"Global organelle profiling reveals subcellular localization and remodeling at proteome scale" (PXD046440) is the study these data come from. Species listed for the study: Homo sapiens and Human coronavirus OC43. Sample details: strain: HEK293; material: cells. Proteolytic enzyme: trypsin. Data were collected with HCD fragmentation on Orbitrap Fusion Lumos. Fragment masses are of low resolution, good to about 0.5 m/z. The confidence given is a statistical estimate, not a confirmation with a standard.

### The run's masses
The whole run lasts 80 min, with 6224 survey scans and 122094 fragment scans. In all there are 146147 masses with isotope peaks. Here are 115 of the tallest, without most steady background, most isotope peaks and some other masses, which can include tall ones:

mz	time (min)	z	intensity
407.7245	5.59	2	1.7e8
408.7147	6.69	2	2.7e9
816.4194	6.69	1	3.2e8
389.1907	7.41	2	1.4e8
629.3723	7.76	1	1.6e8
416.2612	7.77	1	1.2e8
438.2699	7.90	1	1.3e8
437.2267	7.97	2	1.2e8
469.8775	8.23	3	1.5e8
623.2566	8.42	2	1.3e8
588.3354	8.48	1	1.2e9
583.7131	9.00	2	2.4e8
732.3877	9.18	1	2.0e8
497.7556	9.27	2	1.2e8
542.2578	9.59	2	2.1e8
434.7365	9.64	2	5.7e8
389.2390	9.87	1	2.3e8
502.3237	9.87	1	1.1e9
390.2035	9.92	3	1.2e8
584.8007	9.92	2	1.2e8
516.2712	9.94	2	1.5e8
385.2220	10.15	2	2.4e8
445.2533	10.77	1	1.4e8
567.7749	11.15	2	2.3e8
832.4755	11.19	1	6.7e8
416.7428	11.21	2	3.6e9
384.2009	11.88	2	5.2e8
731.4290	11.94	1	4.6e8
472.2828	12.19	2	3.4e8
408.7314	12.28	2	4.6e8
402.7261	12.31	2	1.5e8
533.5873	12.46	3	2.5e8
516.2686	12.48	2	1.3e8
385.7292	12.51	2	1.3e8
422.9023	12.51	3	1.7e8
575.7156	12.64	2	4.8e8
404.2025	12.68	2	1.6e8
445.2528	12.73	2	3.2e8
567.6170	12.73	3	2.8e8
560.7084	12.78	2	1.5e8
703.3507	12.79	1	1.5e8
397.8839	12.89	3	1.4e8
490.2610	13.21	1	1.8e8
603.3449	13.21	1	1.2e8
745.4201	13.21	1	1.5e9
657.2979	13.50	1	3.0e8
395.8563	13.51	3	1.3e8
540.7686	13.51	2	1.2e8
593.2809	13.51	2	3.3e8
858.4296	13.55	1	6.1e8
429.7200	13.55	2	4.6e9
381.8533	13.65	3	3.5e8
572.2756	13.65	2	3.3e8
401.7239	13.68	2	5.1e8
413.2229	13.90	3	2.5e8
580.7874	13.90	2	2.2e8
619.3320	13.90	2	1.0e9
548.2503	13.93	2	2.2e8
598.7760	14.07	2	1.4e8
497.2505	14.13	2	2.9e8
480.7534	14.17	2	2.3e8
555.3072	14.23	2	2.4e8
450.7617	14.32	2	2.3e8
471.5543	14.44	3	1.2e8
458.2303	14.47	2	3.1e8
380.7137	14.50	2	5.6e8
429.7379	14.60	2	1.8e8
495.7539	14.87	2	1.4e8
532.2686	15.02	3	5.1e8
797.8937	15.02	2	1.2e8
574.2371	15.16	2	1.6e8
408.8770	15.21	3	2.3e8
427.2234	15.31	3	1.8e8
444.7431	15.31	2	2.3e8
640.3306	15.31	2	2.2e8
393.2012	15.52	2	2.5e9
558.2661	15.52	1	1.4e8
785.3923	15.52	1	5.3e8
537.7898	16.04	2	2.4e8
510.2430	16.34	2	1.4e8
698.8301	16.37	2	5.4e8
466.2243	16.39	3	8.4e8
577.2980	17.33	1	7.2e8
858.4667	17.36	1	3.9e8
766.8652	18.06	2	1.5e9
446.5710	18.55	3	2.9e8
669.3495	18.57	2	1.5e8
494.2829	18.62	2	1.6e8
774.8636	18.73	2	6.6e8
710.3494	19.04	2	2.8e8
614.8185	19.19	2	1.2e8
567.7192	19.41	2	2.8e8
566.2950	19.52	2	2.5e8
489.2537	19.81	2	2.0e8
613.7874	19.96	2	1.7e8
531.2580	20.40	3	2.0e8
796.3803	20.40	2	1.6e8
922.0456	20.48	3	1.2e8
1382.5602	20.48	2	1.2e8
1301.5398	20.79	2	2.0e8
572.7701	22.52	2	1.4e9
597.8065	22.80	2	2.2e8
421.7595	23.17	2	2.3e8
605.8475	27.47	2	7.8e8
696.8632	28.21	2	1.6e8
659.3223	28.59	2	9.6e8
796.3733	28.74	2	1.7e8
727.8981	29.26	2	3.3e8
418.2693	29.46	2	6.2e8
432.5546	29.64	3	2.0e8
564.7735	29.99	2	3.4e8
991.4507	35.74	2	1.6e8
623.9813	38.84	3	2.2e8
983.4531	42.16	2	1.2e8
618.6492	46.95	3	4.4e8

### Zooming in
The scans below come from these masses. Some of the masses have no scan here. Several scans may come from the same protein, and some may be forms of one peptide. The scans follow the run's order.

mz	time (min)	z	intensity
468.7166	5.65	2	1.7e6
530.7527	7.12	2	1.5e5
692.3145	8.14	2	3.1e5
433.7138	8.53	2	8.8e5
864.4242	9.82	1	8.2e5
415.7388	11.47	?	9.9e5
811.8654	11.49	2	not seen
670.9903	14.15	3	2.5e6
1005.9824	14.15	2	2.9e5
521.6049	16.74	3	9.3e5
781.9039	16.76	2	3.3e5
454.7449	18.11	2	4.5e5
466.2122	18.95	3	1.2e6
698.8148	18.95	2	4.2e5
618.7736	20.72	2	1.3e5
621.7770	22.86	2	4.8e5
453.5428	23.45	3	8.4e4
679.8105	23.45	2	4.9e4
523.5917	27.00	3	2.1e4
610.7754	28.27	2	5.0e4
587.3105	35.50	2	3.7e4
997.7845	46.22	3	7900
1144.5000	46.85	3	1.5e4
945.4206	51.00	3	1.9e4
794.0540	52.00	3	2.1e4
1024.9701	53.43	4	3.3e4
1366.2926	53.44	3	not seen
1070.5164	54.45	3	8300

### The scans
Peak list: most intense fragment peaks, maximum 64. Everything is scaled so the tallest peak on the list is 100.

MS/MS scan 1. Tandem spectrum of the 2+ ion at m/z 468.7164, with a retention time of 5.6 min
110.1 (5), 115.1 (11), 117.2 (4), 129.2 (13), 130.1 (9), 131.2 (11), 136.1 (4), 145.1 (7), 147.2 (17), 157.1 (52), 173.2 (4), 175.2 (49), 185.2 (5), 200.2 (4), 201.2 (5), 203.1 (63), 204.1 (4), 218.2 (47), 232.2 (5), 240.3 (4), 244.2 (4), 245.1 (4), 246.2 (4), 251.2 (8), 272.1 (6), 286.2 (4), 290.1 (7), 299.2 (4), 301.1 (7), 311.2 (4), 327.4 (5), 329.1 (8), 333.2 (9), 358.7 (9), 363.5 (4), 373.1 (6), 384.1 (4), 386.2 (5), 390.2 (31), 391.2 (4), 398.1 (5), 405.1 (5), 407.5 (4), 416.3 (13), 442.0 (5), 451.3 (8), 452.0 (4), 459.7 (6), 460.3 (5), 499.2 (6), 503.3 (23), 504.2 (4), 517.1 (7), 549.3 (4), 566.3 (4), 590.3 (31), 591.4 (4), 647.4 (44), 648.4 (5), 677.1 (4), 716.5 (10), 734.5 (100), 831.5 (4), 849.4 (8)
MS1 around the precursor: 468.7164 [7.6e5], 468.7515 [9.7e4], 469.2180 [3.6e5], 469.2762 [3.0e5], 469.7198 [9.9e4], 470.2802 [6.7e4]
Fragment ions:
ion	m/z
y1-H2O	129.2
y1	147.2
a2	175.2
y2-H2O	200.2
y2-NH3	201.2
b2	203.1
y2	218.2
b3-H2O	272.1
b3	290.1
b4-H2O	329.1
y3	333.2
y8-H2O^2+	358.7
y4	390.2
y4 M+1	391.2
y5	503.3
y5 M+1	504.2
y6	590.3
y6 M+1	591.4
y7	647.4
y7 M+1	648.4
y8	734.5
y9	849.4
Sequence: SDSGSLGDAK (confidence 99%)
Protein: Rho GTPase-activating protein 21 (ARHGAP21, Q5T5U3)

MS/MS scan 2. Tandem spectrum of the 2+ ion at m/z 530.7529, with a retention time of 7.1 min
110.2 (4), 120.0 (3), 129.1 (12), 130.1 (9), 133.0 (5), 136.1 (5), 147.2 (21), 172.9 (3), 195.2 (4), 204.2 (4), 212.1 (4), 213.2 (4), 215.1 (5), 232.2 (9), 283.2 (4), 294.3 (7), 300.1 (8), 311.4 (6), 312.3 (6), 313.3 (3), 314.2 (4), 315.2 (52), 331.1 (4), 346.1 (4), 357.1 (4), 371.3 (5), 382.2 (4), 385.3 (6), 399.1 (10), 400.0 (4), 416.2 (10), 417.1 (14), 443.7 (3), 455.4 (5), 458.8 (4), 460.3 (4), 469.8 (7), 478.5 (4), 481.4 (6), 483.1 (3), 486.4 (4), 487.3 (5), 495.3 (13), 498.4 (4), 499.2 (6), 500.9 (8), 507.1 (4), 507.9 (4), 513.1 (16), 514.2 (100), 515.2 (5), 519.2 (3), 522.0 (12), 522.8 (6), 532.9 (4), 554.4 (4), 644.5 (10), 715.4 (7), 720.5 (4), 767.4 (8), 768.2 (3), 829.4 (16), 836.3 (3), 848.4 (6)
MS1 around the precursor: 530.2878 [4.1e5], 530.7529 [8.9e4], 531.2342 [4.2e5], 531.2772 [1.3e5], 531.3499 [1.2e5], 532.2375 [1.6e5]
Fragment ions:
ion	m/z
immonium H	110.2
y1-H2O	129.1
y1	147.2
a2	204.2
b2	232.2
y2	294.3
b3	346.1
b4-H2O	399.1
b4	417.1
y9^2+	495.3
parent-H2O^2+	522.0
b5	554.4
y6	644.5
b8	767.4
y8	829.4
Sequence: AC(cam)NAHGGVFK (confidence 99%)
Protein: Probable E3 ubiquitin-protein ligase HECTD4 (HECTD4, Q9Y4D8)

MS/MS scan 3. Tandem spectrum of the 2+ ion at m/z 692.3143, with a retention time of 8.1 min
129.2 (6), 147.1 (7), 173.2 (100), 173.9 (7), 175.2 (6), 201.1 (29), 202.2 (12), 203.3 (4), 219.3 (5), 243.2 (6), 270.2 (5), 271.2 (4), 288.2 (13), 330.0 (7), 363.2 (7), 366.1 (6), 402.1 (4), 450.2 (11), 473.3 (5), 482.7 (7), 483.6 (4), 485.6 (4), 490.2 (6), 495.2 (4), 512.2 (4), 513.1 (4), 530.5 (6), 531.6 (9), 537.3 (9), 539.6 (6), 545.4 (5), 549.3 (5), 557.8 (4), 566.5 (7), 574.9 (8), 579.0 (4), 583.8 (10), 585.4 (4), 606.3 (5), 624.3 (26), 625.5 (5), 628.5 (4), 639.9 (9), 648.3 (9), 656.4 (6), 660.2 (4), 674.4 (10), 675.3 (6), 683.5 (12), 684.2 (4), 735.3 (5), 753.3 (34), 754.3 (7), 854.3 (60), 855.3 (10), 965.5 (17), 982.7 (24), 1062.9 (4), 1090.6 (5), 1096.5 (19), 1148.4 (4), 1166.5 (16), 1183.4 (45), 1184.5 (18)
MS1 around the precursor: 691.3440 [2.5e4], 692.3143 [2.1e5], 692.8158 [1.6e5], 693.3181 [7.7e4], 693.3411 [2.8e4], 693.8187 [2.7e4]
Fragment ions:
ion	m/z
y1-H2O	129.2
y1	147.1
a2	173.2
b2	201.1
b3-H2O	270.2
b3	288.2
y3	363.2
b4	402.1
y4	450.2
b5-H2O	512.2
b5-NH3	513.1
y5	537.3
y6-H2O	606.3
y6	624.3
y12-H2O^2+	639.9
parent-H2O^2+	683.5
y7-H2O	735.3
y7	753.3
y7 M+1	754.3
y8	854.3
y8 M+1	855.3
y9-NH3	965.5
b11-H2O	1090.6
y10	1096.5
y11-NH3	1166.5
y11	1183.4
y11 M+1	1184.5
Sequence: SLSNQTESSSSEK (confidence 99%)
Protein: Probable E3 ubiquitin-protein ligase HECTD4 (HECTD4, Q9Y4D8)

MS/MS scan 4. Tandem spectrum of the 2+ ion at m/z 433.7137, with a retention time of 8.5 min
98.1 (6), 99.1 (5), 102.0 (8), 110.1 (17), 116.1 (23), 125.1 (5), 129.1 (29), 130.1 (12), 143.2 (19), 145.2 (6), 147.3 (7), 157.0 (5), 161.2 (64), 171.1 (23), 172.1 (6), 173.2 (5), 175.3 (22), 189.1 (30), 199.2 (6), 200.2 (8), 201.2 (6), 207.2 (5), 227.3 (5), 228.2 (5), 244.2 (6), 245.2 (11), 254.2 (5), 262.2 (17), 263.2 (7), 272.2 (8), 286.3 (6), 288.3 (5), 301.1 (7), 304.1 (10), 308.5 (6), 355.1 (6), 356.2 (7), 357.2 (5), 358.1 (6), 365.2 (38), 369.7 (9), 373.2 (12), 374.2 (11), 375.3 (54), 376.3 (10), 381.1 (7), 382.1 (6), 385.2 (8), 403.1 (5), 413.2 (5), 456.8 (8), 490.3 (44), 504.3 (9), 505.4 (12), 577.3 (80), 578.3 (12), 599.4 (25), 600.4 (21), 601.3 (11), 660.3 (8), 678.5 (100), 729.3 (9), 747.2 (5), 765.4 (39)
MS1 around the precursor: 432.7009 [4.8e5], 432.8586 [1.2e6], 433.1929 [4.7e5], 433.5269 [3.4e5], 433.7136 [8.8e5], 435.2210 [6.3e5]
Fragment ions:
ion	m/z
y1-H2O	157.0
a2	161.2
b2-H2O	171.1
y1	175.3
b2	189.1
y2-H2O	244.2
y2-NH3	245.2
y2 or a3	262.2
b3-H2O	272.2
y3-NH3	358.1
y3	375.3
y3 M+1	376.3
y4	490.3
y5	577.3
y5 M+1	578.3
y6-H2O	660.3
y6	678.5
y7	765.4
Sequence: TSTSDLSR (confidence 99%)
Protein: Rho GTPase-activating protein 21 (ARHGAP21, Q5T5U3)

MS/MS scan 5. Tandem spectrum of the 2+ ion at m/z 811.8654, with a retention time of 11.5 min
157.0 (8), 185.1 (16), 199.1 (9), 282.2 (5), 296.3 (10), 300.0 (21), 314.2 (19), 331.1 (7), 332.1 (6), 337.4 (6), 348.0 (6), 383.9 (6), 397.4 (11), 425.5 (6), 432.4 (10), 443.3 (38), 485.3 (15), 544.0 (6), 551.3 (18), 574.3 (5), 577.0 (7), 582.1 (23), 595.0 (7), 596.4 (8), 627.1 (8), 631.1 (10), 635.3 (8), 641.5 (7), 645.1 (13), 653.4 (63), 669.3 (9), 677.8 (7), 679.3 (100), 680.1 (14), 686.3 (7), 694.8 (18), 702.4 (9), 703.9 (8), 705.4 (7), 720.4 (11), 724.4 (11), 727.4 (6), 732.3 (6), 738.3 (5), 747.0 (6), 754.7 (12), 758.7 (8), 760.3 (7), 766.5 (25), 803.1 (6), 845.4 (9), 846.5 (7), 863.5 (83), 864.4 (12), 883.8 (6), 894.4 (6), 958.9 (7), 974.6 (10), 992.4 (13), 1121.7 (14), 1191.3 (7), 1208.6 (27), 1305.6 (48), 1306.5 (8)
Fragment ions:
ion	m/z
b2-H2O	199.1
b3-H2O	300.0
y3-NH3	331.1
y3	348.0
y7^2+	383.9
y8^2+	432.4
y4	485.3
y5	582.1
b6	631.1
y12^2+	653.4
y6	679.3
y13^2+	703.9
a7	732.3
b7	760.3
y7	766.5
parent-H2O^2+	803.1
y8-H2O	845.4
y8	863.5
y8 M+1	864.4
y9	992.4
y10	1121.7
y11	1208.6
y12	1305.6
y12 M+1	1306.5
Sequence: ESTPSEEPSPPHNSK (confidence 99%)
Protein: Rho GTPase-activating protein 21 (ARHGAP21, Q5T5U3)

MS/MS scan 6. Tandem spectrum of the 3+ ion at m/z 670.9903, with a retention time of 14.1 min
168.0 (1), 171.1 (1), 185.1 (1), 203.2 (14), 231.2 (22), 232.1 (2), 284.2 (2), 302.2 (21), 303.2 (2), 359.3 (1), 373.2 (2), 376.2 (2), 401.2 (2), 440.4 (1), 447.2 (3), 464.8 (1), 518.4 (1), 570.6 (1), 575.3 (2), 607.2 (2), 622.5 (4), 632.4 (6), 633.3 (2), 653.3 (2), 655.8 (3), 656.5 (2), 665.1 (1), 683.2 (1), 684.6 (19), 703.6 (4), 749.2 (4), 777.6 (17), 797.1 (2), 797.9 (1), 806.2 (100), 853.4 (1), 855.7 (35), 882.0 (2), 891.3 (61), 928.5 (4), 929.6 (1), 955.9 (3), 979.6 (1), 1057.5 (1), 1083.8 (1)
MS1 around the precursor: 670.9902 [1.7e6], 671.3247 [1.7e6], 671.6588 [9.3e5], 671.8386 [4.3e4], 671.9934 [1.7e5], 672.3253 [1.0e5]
Fragment ions:
ion	m/z
a2	203.2
b2	231.2
b3-H2O	284.2
b3	302.2
a4	373.2
y4	376.2
y5	447.2
y7	575.3
y8	632.4
y8 M+1	633.3
y15^2+	655.8
y16^2+	684.6
y9	703.6
y17^2+	749.2
y18^2+	777.6
y19-H2O^2+	797.1
y19^2+	806.2
y20^2+	855.7
y21^2+	891.3
y12	928.5
y12 M+1	929.6
y22^2+	955.9
y13	1057.5
Sequence: TEAVGGEGPREPGAAGGAAGGSR (confidence 99%)
Protein: Protein spire homolog 1 (SPIRE1, Q08AE8)

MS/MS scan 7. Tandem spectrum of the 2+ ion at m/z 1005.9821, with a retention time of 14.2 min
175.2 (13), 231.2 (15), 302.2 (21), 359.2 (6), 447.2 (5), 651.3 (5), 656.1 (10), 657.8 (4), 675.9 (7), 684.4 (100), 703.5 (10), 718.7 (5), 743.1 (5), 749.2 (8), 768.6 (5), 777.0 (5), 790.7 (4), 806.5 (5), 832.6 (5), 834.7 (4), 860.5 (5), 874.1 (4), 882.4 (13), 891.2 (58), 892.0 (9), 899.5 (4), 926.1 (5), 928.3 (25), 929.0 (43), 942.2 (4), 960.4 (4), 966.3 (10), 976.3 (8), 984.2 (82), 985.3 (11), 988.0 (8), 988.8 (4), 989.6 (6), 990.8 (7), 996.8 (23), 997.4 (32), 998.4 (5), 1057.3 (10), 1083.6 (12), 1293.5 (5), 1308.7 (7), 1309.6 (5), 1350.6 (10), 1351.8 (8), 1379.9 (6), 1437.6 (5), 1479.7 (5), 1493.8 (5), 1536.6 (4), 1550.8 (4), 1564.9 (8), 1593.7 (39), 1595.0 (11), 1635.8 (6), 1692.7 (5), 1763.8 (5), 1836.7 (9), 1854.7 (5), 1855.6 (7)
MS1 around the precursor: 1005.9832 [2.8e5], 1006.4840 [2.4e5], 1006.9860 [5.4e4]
The same neutral mass as scan 6, at another charge and at about the same time. Shared peaks include that scan's b2, b3, y5, y9, y15^2+, y16^2+, y17^2+ and y21^2+.
Fragment ions:
ion	m/z
y1	175.2
b2	231.2
b3	302.2
y4-NH3	359.2
y5	447.2
y15^2+	656.1
y16^2+	684.4
y9	703.5
y17^2+	749.2
y18-H2O^2+	768.6
y21^2+	891.2
parent-H2O^2+	997.4
b11	1083.6
b14	1308.7
b14 M+1	1309.6
y16-NH3	1350.6
y16-NH3 M+1	1351.8
b15	1379.9
y17-NH3	1479.7
b17	1493.8
b18	1564.9
b19	1635.8
b22	1836.7
Sequence: TEAVGGEGPREPGAAGGAAGGSR (confidence 99%)
Protein: Protein spire homolog 1 (SPIRE1, Q08AE8)

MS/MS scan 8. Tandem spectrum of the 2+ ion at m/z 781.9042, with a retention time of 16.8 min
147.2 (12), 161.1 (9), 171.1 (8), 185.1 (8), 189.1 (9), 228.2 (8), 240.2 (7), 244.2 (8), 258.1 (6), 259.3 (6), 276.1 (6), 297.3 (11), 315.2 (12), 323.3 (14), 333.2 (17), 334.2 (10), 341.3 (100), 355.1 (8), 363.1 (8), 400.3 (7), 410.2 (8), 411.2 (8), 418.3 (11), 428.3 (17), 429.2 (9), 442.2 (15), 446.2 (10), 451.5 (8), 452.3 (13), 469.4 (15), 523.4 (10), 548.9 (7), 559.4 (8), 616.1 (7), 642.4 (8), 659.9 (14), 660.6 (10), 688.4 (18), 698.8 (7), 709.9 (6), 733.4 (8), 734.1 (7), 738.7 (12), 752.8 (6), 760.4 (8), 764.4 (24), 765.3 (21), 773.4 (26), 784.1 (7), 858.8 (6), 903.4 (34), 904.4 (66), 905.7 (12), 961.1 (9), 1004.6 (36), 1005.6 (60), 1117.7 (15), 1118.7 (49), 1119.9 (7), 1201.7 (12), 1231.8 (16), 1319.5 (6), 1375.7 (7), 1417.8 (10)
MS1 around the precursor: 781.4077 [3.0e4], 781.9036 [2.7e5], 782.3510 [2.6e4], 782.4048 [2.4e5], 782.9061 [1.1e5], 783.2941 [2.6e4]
Fragment ions:
ion	m/z
y1	147.2
a2	161.1
b2-H2O	171.1
b2	189.1
b3-H2O	228.2
y2-H2O	258.1
y2	276.1
b4-H2O	315.2
b4	333.2
y3	363.1
a5	418.3
b5-H2O	428.3
b5	446.2
y8^2+	452.3
y11^2+	616.1
b7-H2O	642.4
b7	660.6
y14^2+	738.7
y8	903.4
y9	1004.6
y10	1117.7
Sequence: STGSLLTPTRGESEK (confidence 99%)
Protein: Rho GTPase-activating protein 21 (ARHGAP21, Q5T5U3)

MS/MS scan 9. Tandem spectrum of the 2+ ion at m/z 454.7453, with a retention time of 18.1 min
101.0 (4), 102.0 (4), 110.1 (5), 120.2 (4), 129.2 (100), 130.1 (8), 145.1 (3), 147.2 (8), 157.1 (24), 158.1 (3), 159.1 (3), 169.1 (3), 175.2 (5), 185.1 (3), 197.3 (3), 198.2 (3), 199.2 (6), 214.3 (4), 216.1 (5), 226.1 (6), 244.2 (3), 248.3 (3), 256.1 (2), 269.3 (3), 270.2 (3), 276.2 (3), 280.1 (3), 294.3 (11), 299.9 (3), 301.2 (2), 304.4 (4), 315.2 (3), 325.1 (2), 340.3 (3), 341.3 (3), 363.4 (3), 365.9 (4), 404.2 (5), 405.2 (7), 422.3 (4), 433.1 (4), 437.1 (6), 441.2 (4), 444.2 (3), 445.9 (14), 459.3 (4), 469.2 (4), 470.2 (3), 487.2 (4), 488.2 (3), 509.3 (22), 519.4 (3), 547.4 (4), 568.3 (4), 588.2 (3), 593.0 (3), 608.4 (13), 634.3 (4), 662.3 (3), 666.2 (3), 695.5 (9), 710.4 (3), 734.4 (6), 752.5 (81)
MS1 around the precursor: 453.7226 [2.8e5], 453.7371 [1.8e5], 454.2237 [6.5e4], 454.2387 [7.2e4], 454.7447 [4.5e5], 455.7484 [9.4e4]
Fragment ions:
ion	m/z
immonium F	120.2
a2	129.2
y1	147.2
b2	157.1
y2-H2O	276.2
y2	294.3
b4	301.2
y3	422.3
parent-H2O^2+	445.9
b6-H2O	469.2
y4	509.3
y5	608.4
y6	695.5
y7	752.5
Sequence: GVGSVSQFK (confidence 99%)
Protein: Rho GTPase-activating protein 21 (ARHGAP21, Q5T5U3)

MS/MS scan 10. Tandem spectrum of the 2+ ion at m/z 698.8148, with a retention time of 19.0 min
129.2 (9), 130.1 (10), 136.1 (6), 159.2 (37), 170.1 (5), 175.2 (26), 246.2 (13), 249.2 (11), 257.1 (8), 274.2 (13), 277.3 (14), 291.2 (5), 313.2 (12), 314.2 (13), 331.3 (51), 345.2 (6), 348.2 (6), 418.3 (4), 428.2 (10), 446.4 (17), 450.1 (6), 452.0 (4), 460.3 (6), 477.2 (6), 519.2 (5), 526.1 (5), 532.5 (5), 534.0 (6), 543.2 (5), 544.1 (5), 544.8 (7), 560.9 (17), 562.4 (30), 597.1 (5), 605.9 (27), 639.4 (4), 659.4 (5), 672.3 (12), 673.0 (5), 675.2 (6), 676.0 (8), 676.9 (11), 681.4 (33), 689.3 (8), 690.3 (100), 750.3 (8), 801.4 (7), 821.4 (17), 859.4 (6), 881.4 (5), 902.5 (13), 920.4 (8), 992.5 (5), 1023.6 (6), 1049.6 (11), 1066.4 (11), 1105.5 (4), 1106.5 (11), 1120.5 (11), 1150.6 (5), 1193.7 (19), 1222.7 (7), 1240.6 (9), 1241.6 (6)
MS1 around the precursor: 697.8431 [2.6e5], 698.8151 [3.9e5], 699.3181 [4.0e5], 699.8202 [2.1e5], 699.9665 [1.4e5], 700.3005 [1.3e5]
Fragment ions:
ion	m/z
y1	175.2
a2	246.2
b2	274.2
b3-H2O or y2-H2O	313.2
y2-NH3 or b3-NH3	314.2
y2 or b3	331.3
y5^2+	345.2
y3-H2O	428.2
y3	446.4
y8^2+	534.0
y4-H2O	543.2
y9^2+	562.4
y10^2+	605.9
y5-NH3	672.3
y5	689.3
parent-H2O^2+	690.3
y6-NH3	801.4
y7-NH3	902.5
y8-NH3 or b9-NH3	1049.6
b9 or y8	1066.4
y9-H2O	1105.5
y9-NH3	1106.5
y10-NH3	1193.7
b10	1222.7
Sequence: WSGFTEQDDRR (confidence 99%)
Protein: Rho GTPase-activating protein 21 (ARHGAP21, Q5T5U3)

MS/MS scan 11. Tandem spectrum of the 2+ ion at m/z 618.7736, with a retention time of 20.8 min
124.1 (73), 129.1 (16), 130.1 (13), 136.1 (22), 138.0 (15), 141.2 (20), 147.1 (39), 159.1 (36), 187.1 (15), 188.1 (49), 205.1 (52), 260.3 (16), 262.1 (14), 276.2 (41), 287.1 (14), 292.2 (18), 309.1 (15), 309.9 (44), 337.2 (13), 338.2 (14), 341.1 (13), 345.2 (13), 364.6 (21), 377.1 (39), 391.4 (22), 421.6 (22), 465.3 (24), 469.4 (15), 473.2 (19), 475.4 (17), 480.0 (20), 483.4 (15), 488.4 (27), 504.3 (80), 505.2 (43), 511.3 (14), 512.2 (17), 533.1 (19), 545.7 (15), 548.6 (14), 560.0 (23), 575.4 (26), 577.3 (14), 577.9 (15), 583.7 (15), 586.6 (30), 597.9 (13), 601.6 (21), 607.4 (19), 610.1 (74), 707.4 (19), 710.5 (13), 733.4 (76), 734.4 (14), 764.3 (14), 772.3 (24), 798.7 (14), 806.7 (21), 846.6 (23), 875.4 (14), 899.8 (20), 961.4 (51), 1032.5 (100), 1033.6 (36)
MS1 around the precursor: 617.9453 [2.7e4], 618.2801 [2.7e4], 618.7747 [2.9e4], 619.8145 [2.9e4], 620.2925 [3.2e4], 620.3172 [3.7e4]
Fragment ions:
ion	m/z
y1-H2O	129.1
y1	147.1
b2-H2O	187.1
b2	205.1
y2	262.1
b3	276.2
y5^2+	309.9
y3	377.1
b5	504.3
parent-H2O^2+	610.1
y6	733.4
y6 M+1	734.4
y7	846.6
y8	961.4
y9	1032.5
y9 M+1	1033.6
Sequence: GM(ox)ADIDIQDDK (confidence 99%)
Protein: Rho GTPase-activating protein 21 (ARHGAP21, Q5T5U3)

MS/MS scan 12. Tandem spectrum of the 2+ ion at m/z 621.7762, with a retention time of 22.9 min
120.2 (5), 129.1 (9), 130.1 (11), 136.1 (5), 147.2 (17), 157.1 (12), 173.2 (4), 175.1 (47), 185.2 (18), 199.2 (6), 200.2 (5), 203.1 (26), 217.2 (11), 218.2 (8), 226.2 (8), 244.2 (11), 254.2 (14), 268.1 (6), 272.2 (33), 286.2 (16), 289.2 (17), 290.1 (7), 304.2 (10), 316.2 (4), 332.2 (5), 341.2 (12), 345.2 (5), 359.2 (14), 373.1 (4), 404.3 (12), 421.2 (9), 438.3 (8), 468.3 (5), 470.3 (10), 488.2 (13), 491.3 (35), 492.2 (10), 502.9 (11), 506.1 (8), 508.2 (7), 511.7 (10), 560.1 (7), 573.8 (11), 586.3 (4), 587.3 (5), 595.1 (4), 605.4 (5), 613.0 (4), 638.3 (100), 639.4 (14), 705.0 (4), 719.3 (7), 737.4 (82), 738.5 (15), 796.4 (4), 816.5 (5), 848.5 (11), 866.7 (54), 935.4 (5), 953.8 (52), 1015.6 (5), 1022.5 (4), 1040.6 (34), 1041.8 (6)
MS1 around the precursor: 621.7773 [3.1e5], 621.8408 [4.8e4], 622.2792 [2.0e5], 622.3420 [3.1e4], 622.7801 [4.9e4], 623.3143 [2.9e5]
Fragment ions:
ion	m/z
immonium F	120.2
y1-H2O	129.1
y1-NH3	130.1
y1	147.2
a2	175.1
b2-H2O	185.2
b2	203.1
y2	218.2
b3-H2O or y3-NH3	272.2
y3	289.2
b4-H2O	359.2
y4	404.3
y9-H2O^2+	468.3
b5-H2O	488.2
y5	491.3
y5 M+1	492.2
b5	506.1
b6-H2O	587.3
b6	605.4
parent-H2O^2+	613.0
y6	638.3
y6 M+1	639.4
y7-H2O	719.3
y7	737.4
y7 M+1	738.5
y8-H2O	848.5
y8	866.7
y10-H2O	1022.5
y10	1040.6
y10 M+1	1041.8
Sequence: DSSSEVFSDAAK (confidence 99%)
Protein: Rho GTPase-activating protein 21 (ARHGAP21, Q5T5U3)

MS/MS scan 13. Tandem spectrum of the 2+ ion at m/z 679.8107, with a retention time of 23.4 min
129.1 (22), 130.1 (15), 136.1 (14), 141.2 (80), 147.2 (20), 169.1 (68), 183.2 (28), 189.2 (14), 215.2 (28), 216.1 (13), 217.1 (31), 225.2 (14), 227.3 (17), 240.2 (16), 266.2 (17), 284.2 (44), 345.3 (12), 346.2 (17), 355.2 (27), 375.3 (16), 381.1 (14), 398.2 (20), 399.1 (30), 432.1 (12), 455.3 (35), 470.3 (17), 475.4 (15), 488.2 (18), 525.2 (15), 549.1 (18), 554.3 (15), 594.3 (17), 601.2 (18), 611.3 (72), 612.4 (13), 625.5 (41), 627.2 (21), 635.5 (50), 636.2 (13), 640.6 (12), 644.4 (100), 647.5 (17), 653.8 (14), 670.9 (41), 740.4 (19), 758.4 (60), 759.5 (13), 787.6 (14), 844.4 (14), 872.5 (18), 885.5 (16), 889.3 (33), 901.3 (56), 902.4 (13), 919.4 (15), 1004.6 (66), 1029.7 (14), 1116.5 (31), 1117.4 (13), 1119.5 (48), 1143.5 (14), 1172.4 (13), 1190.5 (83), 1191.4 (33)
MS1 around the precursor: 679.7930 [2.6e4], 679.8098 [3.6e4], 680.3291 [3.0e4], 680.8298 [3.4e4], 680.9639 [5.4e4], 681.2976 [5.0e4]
Fragment ions:
ion	m/z
y1-H2O	129.1
a2	141.2
y1	147.2
b2	169.1
b3	240.2
y2-H2O	266.2
y2	284.2
b4	355.2
y3	398.2
y4	455.3
b5	470.3
y5	554.3
y6-NH3	594.3
b6	601.2
y6	611.3
y6 M+1	612.4
y12^2+	644.4
parent-H2O^2+	670.9
y7-H2O	740.4
y7	758.4
y7 M+1	759.5
y8	889.3
y9	1004.6
y10	1119.5
y11	1190.5
y11 M+1	1191.4
Sequence: APADDMFGVGNHK (confidence 99%)
Protein: Rho GTPase-activating protein 21 (ARHGAP21, Q5T5U3)

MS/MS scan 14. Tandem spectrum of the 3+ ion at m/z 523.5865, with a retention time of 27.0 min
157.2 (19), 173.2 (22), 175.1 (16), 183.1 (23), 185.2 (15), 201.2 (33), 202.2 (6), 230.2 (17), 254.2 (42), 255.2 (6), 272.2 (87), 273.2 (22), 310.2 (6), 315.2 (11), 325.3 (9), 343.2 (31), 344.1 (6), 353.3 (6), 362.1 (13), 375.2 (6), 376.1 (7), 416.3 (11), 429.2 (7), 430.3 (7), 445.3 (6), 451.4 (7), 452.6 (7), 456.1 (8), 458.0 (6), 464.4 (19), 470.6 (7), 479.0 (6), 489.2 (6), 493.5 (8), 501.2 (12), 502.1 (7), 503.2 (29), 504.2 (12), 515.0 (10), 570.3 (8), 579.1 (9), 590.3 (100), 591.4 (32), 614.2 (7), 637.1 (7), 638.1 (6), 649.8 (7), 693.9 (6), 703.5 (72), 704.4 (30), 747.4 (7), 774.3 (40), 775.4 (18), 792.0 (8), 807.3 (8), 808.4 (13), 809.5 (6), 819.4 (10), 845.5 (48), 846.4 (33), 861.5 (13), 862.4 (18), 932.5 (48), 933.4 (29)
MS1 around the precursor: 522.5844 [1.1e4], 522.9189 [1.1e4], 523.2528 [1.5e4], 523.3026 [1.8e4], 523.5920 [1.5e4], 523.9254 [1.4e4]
Fragment ions:
ion	m/z
y1-H2O	157.2
y1	175.1
y2-H2O	254.2
y2	272.2
b3	315.2
b7^2+	376.1
y4	501.2
y5	614.2
b8	808.4
b8 M+1	809.5
Sequence: ANEHQ(deam)GIGFLNDPR (confidence 65%); alternatively AN(deam)EHQGIGFLNDPR (confidence 20%)
These differ only in where the modification sits.
Protein: Regulator of nonsense transcripts 1 (UPF1, Q92900)

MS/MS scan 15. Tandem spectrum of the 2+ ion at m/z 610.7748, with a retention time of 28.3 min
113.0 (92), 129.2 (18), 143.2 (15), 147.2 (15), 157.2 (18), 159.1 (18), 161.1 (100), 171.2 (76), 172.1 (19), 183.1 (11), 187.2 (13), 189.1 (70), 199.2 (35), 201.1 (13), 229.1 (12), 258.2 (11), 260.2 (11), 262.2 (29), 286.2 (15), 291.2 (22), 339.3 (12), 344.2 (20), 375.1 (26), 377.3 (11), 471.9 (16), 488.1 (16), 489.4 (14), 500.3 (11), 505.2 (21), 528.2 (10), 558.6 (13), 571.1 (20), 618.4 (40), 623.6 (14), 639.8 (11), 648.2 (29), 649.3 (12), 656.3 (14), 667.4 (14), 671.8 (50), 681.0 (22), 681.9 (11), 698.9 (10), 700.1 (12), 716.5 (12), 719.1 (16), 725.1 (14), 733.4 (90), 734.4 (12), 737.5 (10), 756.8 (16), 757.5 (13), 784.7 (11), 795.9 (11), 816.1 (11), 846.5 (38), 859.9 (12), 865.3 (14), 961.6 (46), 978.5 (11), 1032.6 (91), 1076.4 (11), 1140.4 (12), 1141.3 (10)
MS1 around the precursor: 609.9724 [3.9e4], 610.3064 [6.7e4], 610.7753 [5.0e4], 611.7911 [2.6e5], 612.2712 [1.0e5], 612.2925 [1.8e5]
Compared with scan 11, this peptide measures about 16.00 Da lighter. The peaks in common include that scan's y1, y2, y3, y6, y7, y8 and y9. Moved by the same mass: that scan's b2 to 189.1, b3 to 260.2.
Fragment ions:
ion	m/z
y1-H2O	129.2
y1	147.2
a2	161.1
b2-H2O	171.2
b2	189.1
b3	260.2
y2	262.2
b4	375.1
y3	377.3
y4	505.2
y5	618.4
b7	716.5
y6	733.4
y6 M+1	734.4
y7	846.5
y8	961.6
y9	1032.6
Sequence: GMADIDIQDDK (confidence 99%)
Protein: Rho GTPase-activating protein 21 (ARHGAP21, Q5T5U3)

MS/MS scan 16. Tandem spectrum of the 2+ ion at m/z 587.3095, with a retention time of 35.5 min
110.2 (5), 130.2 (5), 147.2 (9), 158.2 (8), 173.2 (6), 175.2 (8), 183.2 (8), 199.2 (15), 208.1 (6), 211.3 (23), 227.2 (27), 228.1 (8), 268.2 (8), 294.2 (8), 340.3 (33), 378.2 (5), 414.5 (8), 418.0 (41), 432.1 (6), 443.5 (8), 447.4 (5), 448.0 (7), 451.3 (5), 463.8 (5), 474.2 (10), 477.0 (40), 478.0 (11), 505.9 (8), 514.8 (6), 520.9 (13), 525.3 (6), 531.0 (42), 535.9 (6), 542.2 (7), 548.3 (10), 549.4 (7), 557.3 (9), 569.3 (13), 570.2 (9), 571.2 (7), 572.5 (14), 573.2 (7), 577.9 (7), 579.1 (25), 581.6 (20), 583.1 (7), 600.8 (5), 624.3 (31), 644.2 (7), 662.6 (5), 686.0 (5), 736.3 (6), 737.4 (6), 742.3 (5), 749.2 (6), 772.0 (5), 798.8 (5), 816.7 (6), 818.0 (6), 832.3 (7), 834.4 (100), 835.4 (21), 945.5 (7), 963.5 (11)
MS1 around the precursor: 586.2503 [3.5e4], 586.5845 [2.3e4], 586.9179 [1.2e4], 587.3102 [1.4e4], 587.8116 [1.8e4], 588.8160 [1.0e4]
Fragment ions:
ion	m/z
y1-NH3	130.2
y1	147.2
a2	183.2
b2	211.3
b3	340.3
y7^2+	418.0
y4	477.0
y4 M+1	478.0
y9^2+	531.0
y5	624.3
y7	834.4
y7 M+1	835.4
y8-H2O	945.5
y8	963.5
Sequence: LPEPLFTNDK (confidence 99%)
Protein: Rho GTPase-activating protein 21 (ARHGAP21, Q5T5U3)

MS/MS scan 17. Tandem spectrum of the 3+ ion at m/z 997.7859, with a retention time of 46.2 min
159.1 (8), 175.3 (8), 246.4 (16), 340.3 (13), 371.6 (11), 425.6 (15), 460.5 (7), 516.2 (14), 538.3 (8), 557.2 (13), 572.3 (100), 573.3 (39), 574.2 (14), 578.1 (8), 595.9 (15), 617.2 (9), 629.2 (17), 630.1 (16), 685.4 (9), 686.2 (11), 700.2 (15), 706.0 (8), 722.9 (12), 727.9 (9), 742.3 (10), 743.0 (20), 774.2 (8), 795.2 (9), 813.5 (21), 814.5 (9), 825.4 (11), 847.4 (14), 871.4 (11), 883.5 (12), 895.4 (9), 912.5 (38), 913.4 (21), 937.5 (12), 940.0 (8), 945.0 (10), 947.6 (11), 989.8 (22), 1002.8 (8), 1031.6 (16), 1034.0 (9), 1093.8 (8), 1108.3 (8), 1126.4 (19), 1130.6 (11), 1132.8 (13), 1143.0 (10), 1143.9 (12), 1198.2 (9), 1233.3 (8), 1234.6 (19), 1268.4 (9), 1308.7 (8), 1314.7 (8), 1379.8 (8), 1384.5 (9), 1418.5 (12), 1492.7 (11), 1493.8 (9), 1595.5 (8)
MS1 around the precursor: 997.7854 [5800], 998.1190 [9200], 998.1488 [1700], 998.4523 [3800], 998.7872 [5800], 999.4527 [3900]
Fragment ions:
ion	m/z
immonium W	159.1
y1	175.3
y2	246.4
b6^2+	371.6
b4	516.2
y5	572.3
y5 M+1	573.3
y10^2+	617.2
b5	629.2
y6	685.4
b12^2+	700.2
b6	742.3
b7	813.5
b7 M+1	814.5
y7	871.4
b8-NH3	895.4
b8	912.5
b8 M+1	913.4
y8 or y18-H2O^2+	1031.6
y9	1132.8
y13	1492.7
y13 M+1	1493.8
Sequence: HQSYILAVNDQETGSDTTC(cam)WLPNDAR (confidence 99%)
Protein: Rho GTPase-activating protein 21 (ARHGAP21, Q5T5U3)

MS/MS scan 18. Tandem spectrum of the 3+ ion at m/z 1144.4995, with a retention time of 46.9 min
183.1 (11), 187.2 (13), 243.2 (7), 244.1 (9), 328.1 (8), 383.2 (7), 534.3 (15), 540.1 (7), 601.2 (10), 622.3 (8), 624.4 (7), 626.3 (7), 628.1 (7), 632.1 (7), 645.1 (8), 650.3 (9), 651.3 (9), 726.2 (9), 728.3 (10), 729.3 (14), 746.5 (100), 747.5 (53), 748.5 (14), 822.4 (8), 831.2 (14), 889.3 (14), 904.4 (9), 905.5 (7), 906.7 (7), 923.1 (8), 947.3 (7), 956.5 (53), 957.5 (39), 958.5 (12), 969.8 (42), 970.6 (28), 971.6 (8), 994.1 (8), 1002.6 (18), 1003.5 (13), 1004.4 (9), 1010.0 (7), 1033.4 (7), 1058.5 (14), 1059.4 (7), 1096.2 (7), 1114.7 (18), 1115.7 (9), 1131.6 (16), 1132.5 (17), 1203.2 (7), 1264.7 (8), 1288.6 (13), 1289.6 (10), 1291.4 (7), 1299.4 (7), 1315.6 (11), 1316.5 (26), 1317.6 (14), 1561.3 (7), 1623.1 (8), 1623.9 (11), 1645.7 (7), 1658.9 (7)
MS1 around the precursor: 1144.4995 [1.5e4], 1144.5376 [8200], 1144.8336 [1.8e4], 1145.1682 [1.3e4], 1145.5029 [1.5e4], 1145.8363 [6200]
Fragment ions:
ion	m/z
y5	534.3
y12^2+	601.2
y6-NH3	632.1
b5	726.2
y7-H2O	728.3
y7-NH3	729.3
y7	746.5
y7 M+1	747.5
b13^2+	831.2
b6	889.3
b7-H3PO4	904.4
b7-H3PO4 M+1	905.5
y9	956.5
y9 M+1	957.5
b7	1002.6
b7 M+1	1003.5
b17-H3PO4^2+	1010.0
b8-H3PO4	1033.4
y20^2+	1058.5
y11	1114.7
y11 M+1	1115.7
b8	1131.6
a10	1288.6
b10-NH3	1299.4
y13	1315.6
b10	1316.5
b10 M+1	1317.6
Sequence: TRS(ph)WDYIEGQDETLENVNSGTPIPDSNGEK (confidence 75%); alternatively T(ph)RSWDYIEGQDETLENVNSGTPIPDSNGEK (confidence 10%)
These differ only in where the modification sits.
Protein: Rho GTPase-activating protein 21 (ARHGAP21, Q5T5U3)

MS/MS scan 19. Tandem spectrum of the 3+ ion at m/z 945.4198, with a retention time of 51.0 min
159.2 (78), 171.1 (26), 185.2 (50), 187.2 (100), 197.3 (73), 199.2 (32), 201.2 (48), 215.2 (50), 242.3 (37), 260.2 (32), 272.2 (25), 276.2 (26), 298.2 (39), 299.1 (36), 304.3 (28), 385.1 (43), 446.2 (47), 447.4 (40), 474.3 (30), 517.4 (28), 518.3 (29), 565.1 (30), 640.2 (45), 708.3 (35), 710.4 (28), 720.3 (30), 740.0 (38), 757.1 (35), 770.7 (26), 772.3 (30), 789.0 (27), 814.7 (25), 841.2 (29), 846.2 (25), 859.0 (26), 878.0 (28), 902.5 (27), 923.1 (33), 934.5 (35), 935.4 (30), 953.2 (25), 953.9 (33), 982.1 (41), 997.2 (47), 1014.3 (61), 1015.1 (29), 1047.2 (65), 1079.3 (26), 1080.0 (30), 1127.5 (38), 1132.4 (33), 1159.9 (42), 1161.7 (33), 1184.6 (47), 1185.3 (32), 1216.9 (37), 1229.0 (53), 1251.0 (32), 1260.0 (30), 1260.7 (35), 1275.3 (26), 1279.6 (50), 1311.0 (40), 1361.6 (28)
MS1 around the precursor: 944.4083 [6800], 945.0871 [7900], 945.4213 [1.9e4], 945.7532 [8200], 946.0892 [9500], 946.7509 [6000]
Fragment ions:
ion	m/z
immonium W	159.2
a2	187.2
b2	215.2
y2-H2O	242.3
y2	260.2
y3	446.2
y4	517.4
b5	518.3
y12^2+	740.0
y14^2+	878.0
y15^2+	934.5
y16^2+	1014.3
y17^2+	1079.3
b19^2+	1159.9
y19^2+	1216.9
y20^2+	1260.0
y21^2+	1311.0
y22^2+	1361.6
Sequence: LTTSDC(cam)EC(cam)LFQ(deam)AEDRDDM(ox)LAWIK (confidence 65%)
Protein: Rho GTPase-activating protein 21 (ARHGAP21, Q5T5U3), if the peptide is right

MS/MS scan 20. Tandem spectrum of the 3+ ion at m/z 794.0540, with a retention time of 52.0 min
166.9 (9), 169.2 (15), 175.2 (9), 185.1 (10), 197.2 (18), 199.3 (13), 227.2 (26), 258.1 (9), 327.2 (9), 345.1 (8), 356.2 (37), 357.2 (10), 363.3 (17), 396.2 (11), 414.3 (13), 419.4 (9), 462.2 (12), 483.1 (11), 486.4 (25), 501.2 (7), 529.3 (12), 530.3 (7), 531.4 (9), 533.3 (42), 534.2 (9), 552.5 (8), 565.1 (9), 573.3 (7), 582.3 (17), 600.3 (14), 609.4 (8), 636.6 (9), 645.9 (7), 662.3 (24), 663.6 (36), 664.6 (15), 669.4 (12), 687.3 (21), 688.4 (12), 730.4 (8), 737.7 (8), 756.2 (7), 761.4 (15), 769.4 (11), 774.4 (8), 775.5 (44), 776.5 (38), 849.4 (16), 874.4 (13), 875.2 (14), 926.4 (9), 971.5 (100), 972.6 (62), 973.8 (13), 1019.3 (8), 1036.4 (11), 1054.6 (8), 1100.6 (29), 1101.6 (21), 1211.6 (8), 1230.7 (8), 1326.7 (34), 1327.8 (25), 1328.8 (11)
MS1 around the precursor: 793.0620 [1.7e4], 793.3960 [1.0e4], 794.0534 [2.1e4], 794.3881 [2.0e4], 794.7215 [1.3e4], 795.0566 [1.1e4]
Fragment ions:
ion	m/z
y1	175.2
b3-H2O or y2-H2O	258.1
y3	363.3
y4	462.2
y9^2+	486.4
y5	533.3
y5 M+1	534.2
y6	662.3
y12^2+	663.6
y13^2+	737.7
y7	775.5
y8	874.4
y9	971.5
y9 M+1	972.6
b11-H2O	1036.4
b11	1054.6
y10	1100.6
y10 M+1	1101.6
y11-H2O	1211.6
y12	1326.7
y12 M+1	1327.8
Sequence: STSSSSVSPSFPEEPVLEAVSTR (confidence 99%)
Protein: Protein spire homolog 1 (SPIRE1, Q08AE8)

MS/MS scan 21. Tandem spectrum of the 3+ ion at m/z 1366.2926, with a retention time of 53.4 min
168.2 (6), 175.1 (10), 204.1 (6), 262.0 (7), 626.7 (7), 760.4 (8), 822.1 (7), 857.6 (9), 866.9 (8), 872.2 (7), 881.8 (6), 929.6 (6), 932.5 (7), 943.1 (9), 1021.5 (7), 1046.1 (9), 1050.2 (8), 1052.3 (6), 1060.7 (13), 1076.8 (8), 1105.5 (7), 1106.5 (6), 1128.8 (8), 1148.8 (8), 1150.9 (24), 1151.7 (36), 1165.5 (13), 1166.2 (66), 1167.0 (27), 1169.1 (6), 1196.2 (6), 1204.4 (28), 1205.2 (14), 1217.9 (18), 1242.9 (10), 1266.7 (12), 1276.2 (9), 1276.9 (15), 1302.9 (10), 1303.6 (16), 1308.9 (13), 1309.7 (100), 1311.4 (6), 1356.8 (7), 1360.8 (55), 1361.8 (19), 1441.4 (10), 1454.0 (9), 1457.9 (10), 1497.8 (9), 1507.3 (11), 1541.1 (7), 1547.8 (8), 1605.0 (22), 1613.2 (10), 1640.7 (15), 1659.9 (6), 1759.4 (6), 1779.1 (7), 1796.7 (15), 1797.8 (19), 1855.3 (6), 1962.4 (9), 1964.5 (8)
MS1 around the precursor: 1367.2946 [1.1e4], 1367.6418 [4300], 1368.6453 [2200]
Fragment ions:
ion	m/z
y1	175.1
y7-NH3	760.4
y8-NH3	857.6
y9	1021.5
b21^2+	1150.9
y11	1217.9
y23^2+	1276.2
b24^2+	1302.9
parent-H2O^3+	1360.8
y16-H2O	1779.1
Sequence: GDEADDERSELISEGRPVETDSESEFPVFPTALTSER (confidence 90%)
Protein: Rho GTPase-activating protein 21 (ARHGAP21, Q5T5U3)

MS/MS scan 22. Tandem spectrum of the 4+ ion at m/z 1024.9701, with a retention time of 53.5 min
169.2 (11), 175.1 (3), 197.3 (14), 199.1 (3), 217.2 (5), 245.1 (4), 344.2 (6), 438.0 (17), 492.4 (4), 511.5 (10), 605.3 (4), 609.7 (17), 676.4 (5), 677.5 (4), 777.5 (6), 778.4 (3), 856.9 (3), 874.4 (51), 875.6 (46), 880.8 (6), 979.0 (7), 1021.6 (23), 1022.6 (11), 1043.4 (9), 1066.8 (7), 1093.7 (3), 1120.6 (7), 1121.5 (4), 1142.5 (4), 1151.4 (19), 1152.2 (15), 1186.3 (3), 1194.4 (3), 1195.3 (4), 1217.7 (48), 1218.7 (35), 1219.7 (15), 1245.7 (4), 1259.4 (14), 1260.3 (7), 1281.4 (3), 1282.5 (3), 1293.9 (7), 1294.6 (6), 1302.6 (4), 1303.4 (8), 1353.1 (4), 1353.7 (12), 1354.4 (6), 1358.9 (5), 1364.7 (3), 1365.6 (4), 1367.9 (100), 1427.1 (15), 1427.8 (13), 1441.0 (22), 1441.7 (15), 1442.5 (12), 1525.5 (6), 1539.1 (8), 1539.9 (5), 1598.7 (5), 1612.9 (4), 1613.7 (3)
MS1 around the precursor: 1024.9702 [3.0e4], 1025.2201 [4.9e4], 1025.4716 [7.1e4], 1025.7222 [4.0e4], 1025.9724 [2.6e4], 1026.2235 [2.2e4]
Same neutral mass as scan 21, in a different charge state and at about the same time. Recurring here: scan 21's b21^2+, y1, y9 and y11.
Fragment ions:
ion	m/z
y1	175.1
y8^2+	438.0
y4	492.4
y9^2+	511.5
y5	605.3
b11^2+ or y11^2+	609.7
y6	676.4
y7	777.5
y7 M+1	778.4
y8	874.4
y9	1021.6
y9 M+1	1022.6
b19^2+	1043.4
b20^2+	1093.7
y10	1120.6
y10 M+1	1121.5
b21^2+	1151.4
y11	1217.7
y11 M+1	1218.7
b23^2+	1259.4
y12	1364.7
y26^2+ or b26^2+	1441.0
b28^2+	1539.1
Sequence: GDEADDERSELISEGRPVETDSESEFPVFPTALTSER (confidence 99%)
Protein: Rho GTPase-activating protein 21 (ARHGAP21, Q5T5U3)

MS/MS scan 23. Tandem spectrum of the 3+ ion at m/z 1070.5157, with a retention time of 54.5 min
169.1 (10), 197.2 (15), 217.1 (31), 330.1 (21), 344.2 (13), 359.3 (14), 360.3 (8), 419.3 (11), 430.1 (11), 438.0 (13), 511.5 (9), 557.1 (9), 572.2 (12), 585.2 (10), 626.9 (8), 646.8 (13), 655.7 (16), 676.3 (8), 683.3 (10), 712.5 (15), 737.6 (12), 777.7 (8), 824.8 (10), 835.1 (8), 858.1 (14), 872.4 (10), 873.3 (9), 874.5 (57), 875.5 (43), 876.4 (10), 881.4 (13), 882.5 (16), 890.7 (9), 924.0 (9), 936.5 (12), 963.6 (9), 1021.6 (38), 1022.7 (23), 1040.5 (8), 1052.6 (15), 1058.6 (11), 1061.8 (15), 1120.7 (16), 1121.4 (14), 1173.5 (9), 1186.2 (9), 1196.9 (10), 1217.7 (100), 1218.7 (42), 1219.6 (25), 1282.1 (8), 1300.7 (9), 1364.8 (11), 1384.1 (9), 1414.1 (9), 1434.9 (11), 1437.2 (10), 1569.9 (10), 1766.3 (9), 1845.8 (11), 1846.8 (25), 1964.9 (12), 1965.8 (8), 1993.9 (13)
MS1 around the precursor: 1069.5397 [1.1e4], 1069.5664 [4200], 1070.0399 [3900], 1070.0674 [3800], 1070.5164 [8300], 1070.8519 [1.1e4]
Relative to scan 22, this peptide measures about 887.33 Da lighter. The peaks in common include that scan's y6, y8, y8^2+, y9, y9^2+, y10, y11 and y12.
Fragment ions:
ion	m/z
b2	217.1
b3	330.1
y8^2+	438.0
y9^2+	511.5
y6	676.3
b8	872.4
y8	874.5
y9	1021.6
y9 M+1	1022.7
y10	1120.7
y20^2+	1121.4
y11	1217.7
y11 M+1	1218.7
y12	1364.8
y25^2+	1384.1
b17	1845.8
Sequence: SELISEGRPVETDSESEFPVFPTALTSER (confidence 90%)
Protein: Rho GTPase-activating protein 21 (ARHGAP21, Q5T5U3)

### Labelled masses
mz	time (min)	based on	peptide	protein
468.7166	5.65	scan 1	SDSGSLGDAK	ARHGAP21
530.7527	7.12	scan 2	AC(cam)NAHGGVFK	HECTD4
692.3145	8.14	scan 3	SLSNQTESSSSEK	HECTD4
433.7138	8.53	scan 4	TSTSDLSR	ARHGAP21
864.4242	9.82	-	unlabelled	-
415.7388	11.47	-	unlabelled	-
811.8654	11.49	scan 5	ESTPSEEPSPPHNSK	ARHGAP21
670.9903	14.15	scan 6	TEAVGGEGPREPGAAGGAAGGSR	SPIRE1
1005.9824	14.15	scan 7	TEAVGGEGPREPGAAGGAAGGSR	SPIRE1
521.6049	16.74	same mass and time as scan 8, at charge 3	STGSLLTPTRGESEK	ARHGAP21
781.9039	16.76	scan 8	STGSLLTPTRGESEK	ARHGAP21
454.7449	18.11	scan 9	GVGSVSQFK	ARHGAP21
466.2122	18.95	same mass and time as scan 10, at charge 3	WSGFTEQDDRR	ARHGAP21
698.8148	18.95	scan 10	WSGFTEQDDRR	ARHGAP21
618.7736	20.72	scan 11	GM(ox)ADIDIQDDK	ARHGAP21
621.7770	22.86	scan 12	DSSSEVFSDAAK	ARHGAP21
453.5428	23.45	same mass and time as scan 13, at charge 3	APADDMFGVGNHK	ARHGAP21
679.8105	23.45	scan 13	APADDMFGVGNHK	ARHGAP21
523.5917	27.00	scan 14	ANEHQ(deam)GIGFLNDPR (site uncertain)	UPF1
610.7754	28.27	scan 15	GMADIDIQDDK	ARHGAP21
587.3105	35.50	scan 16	LPEPLFTNDK	ARHGAP21
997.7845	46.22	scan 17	HQSYILAVNDQETGSDTTC(cam)WLPNDAR	ARHGAP21
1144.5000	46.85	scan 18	TRS(ph)WDYIEGQDETLENVNSGTPIPDSNGEK (site uncertain)	ARHGAP21
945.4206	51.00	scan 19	LTTSDC(cam)EC(cam)LFQ(deam)AEDRDDM(ox)LAWIK (uncertain)	ARHGAP21, if the peptide is right
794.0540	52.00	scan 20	STSSSSVSPSFPEEPVLEAVSTR	SPIRE1
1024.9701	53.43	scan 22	GDEADDERSELISEGRPVETDSESEFPVFPTALTSER	ARHGAP21
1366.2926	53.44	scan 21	GDEADDERSELISEGRPVETDSESEFPVFPTALTSER	ARHGAP21
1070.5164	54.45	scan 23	SELISEGRPVETDSESEFPVFPTALTSER	ARHGAP21

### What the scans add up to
- Scans 1, 4, 5, 8, 9, 10, 11, 12, 13, 15, 16, 17, 18, 21, 22 and 23: 14 peptides of Rho GTPase-activating protein 21 (ARHGAP21, Q5T5U3). These scans cover residues 493-522, 528-538, 576-584, 753-778, 923-934, 1202-1212, 1230-1239, 1496-1510, 1616-1652, 1713-1722, 1742-1756, 1775-1787 and 1860-1867 of its 1958 residues. Scan 19 may belong here too.
- Scans 2 and 3: 2 peptides of Probable E3 ubiquitin-protein ligase HECTD4 (HECTD4, Q9Y4D8). These scans cover residues 1300-1312 and 2998-3007 of its 3996 residues.
- Scans 6, 7 and 20: 2 peptides of Protein spire homolog 1 (SPIRE1, Q08AE8). These scans cover residues 15-37 and 475-497 of its 756 residues.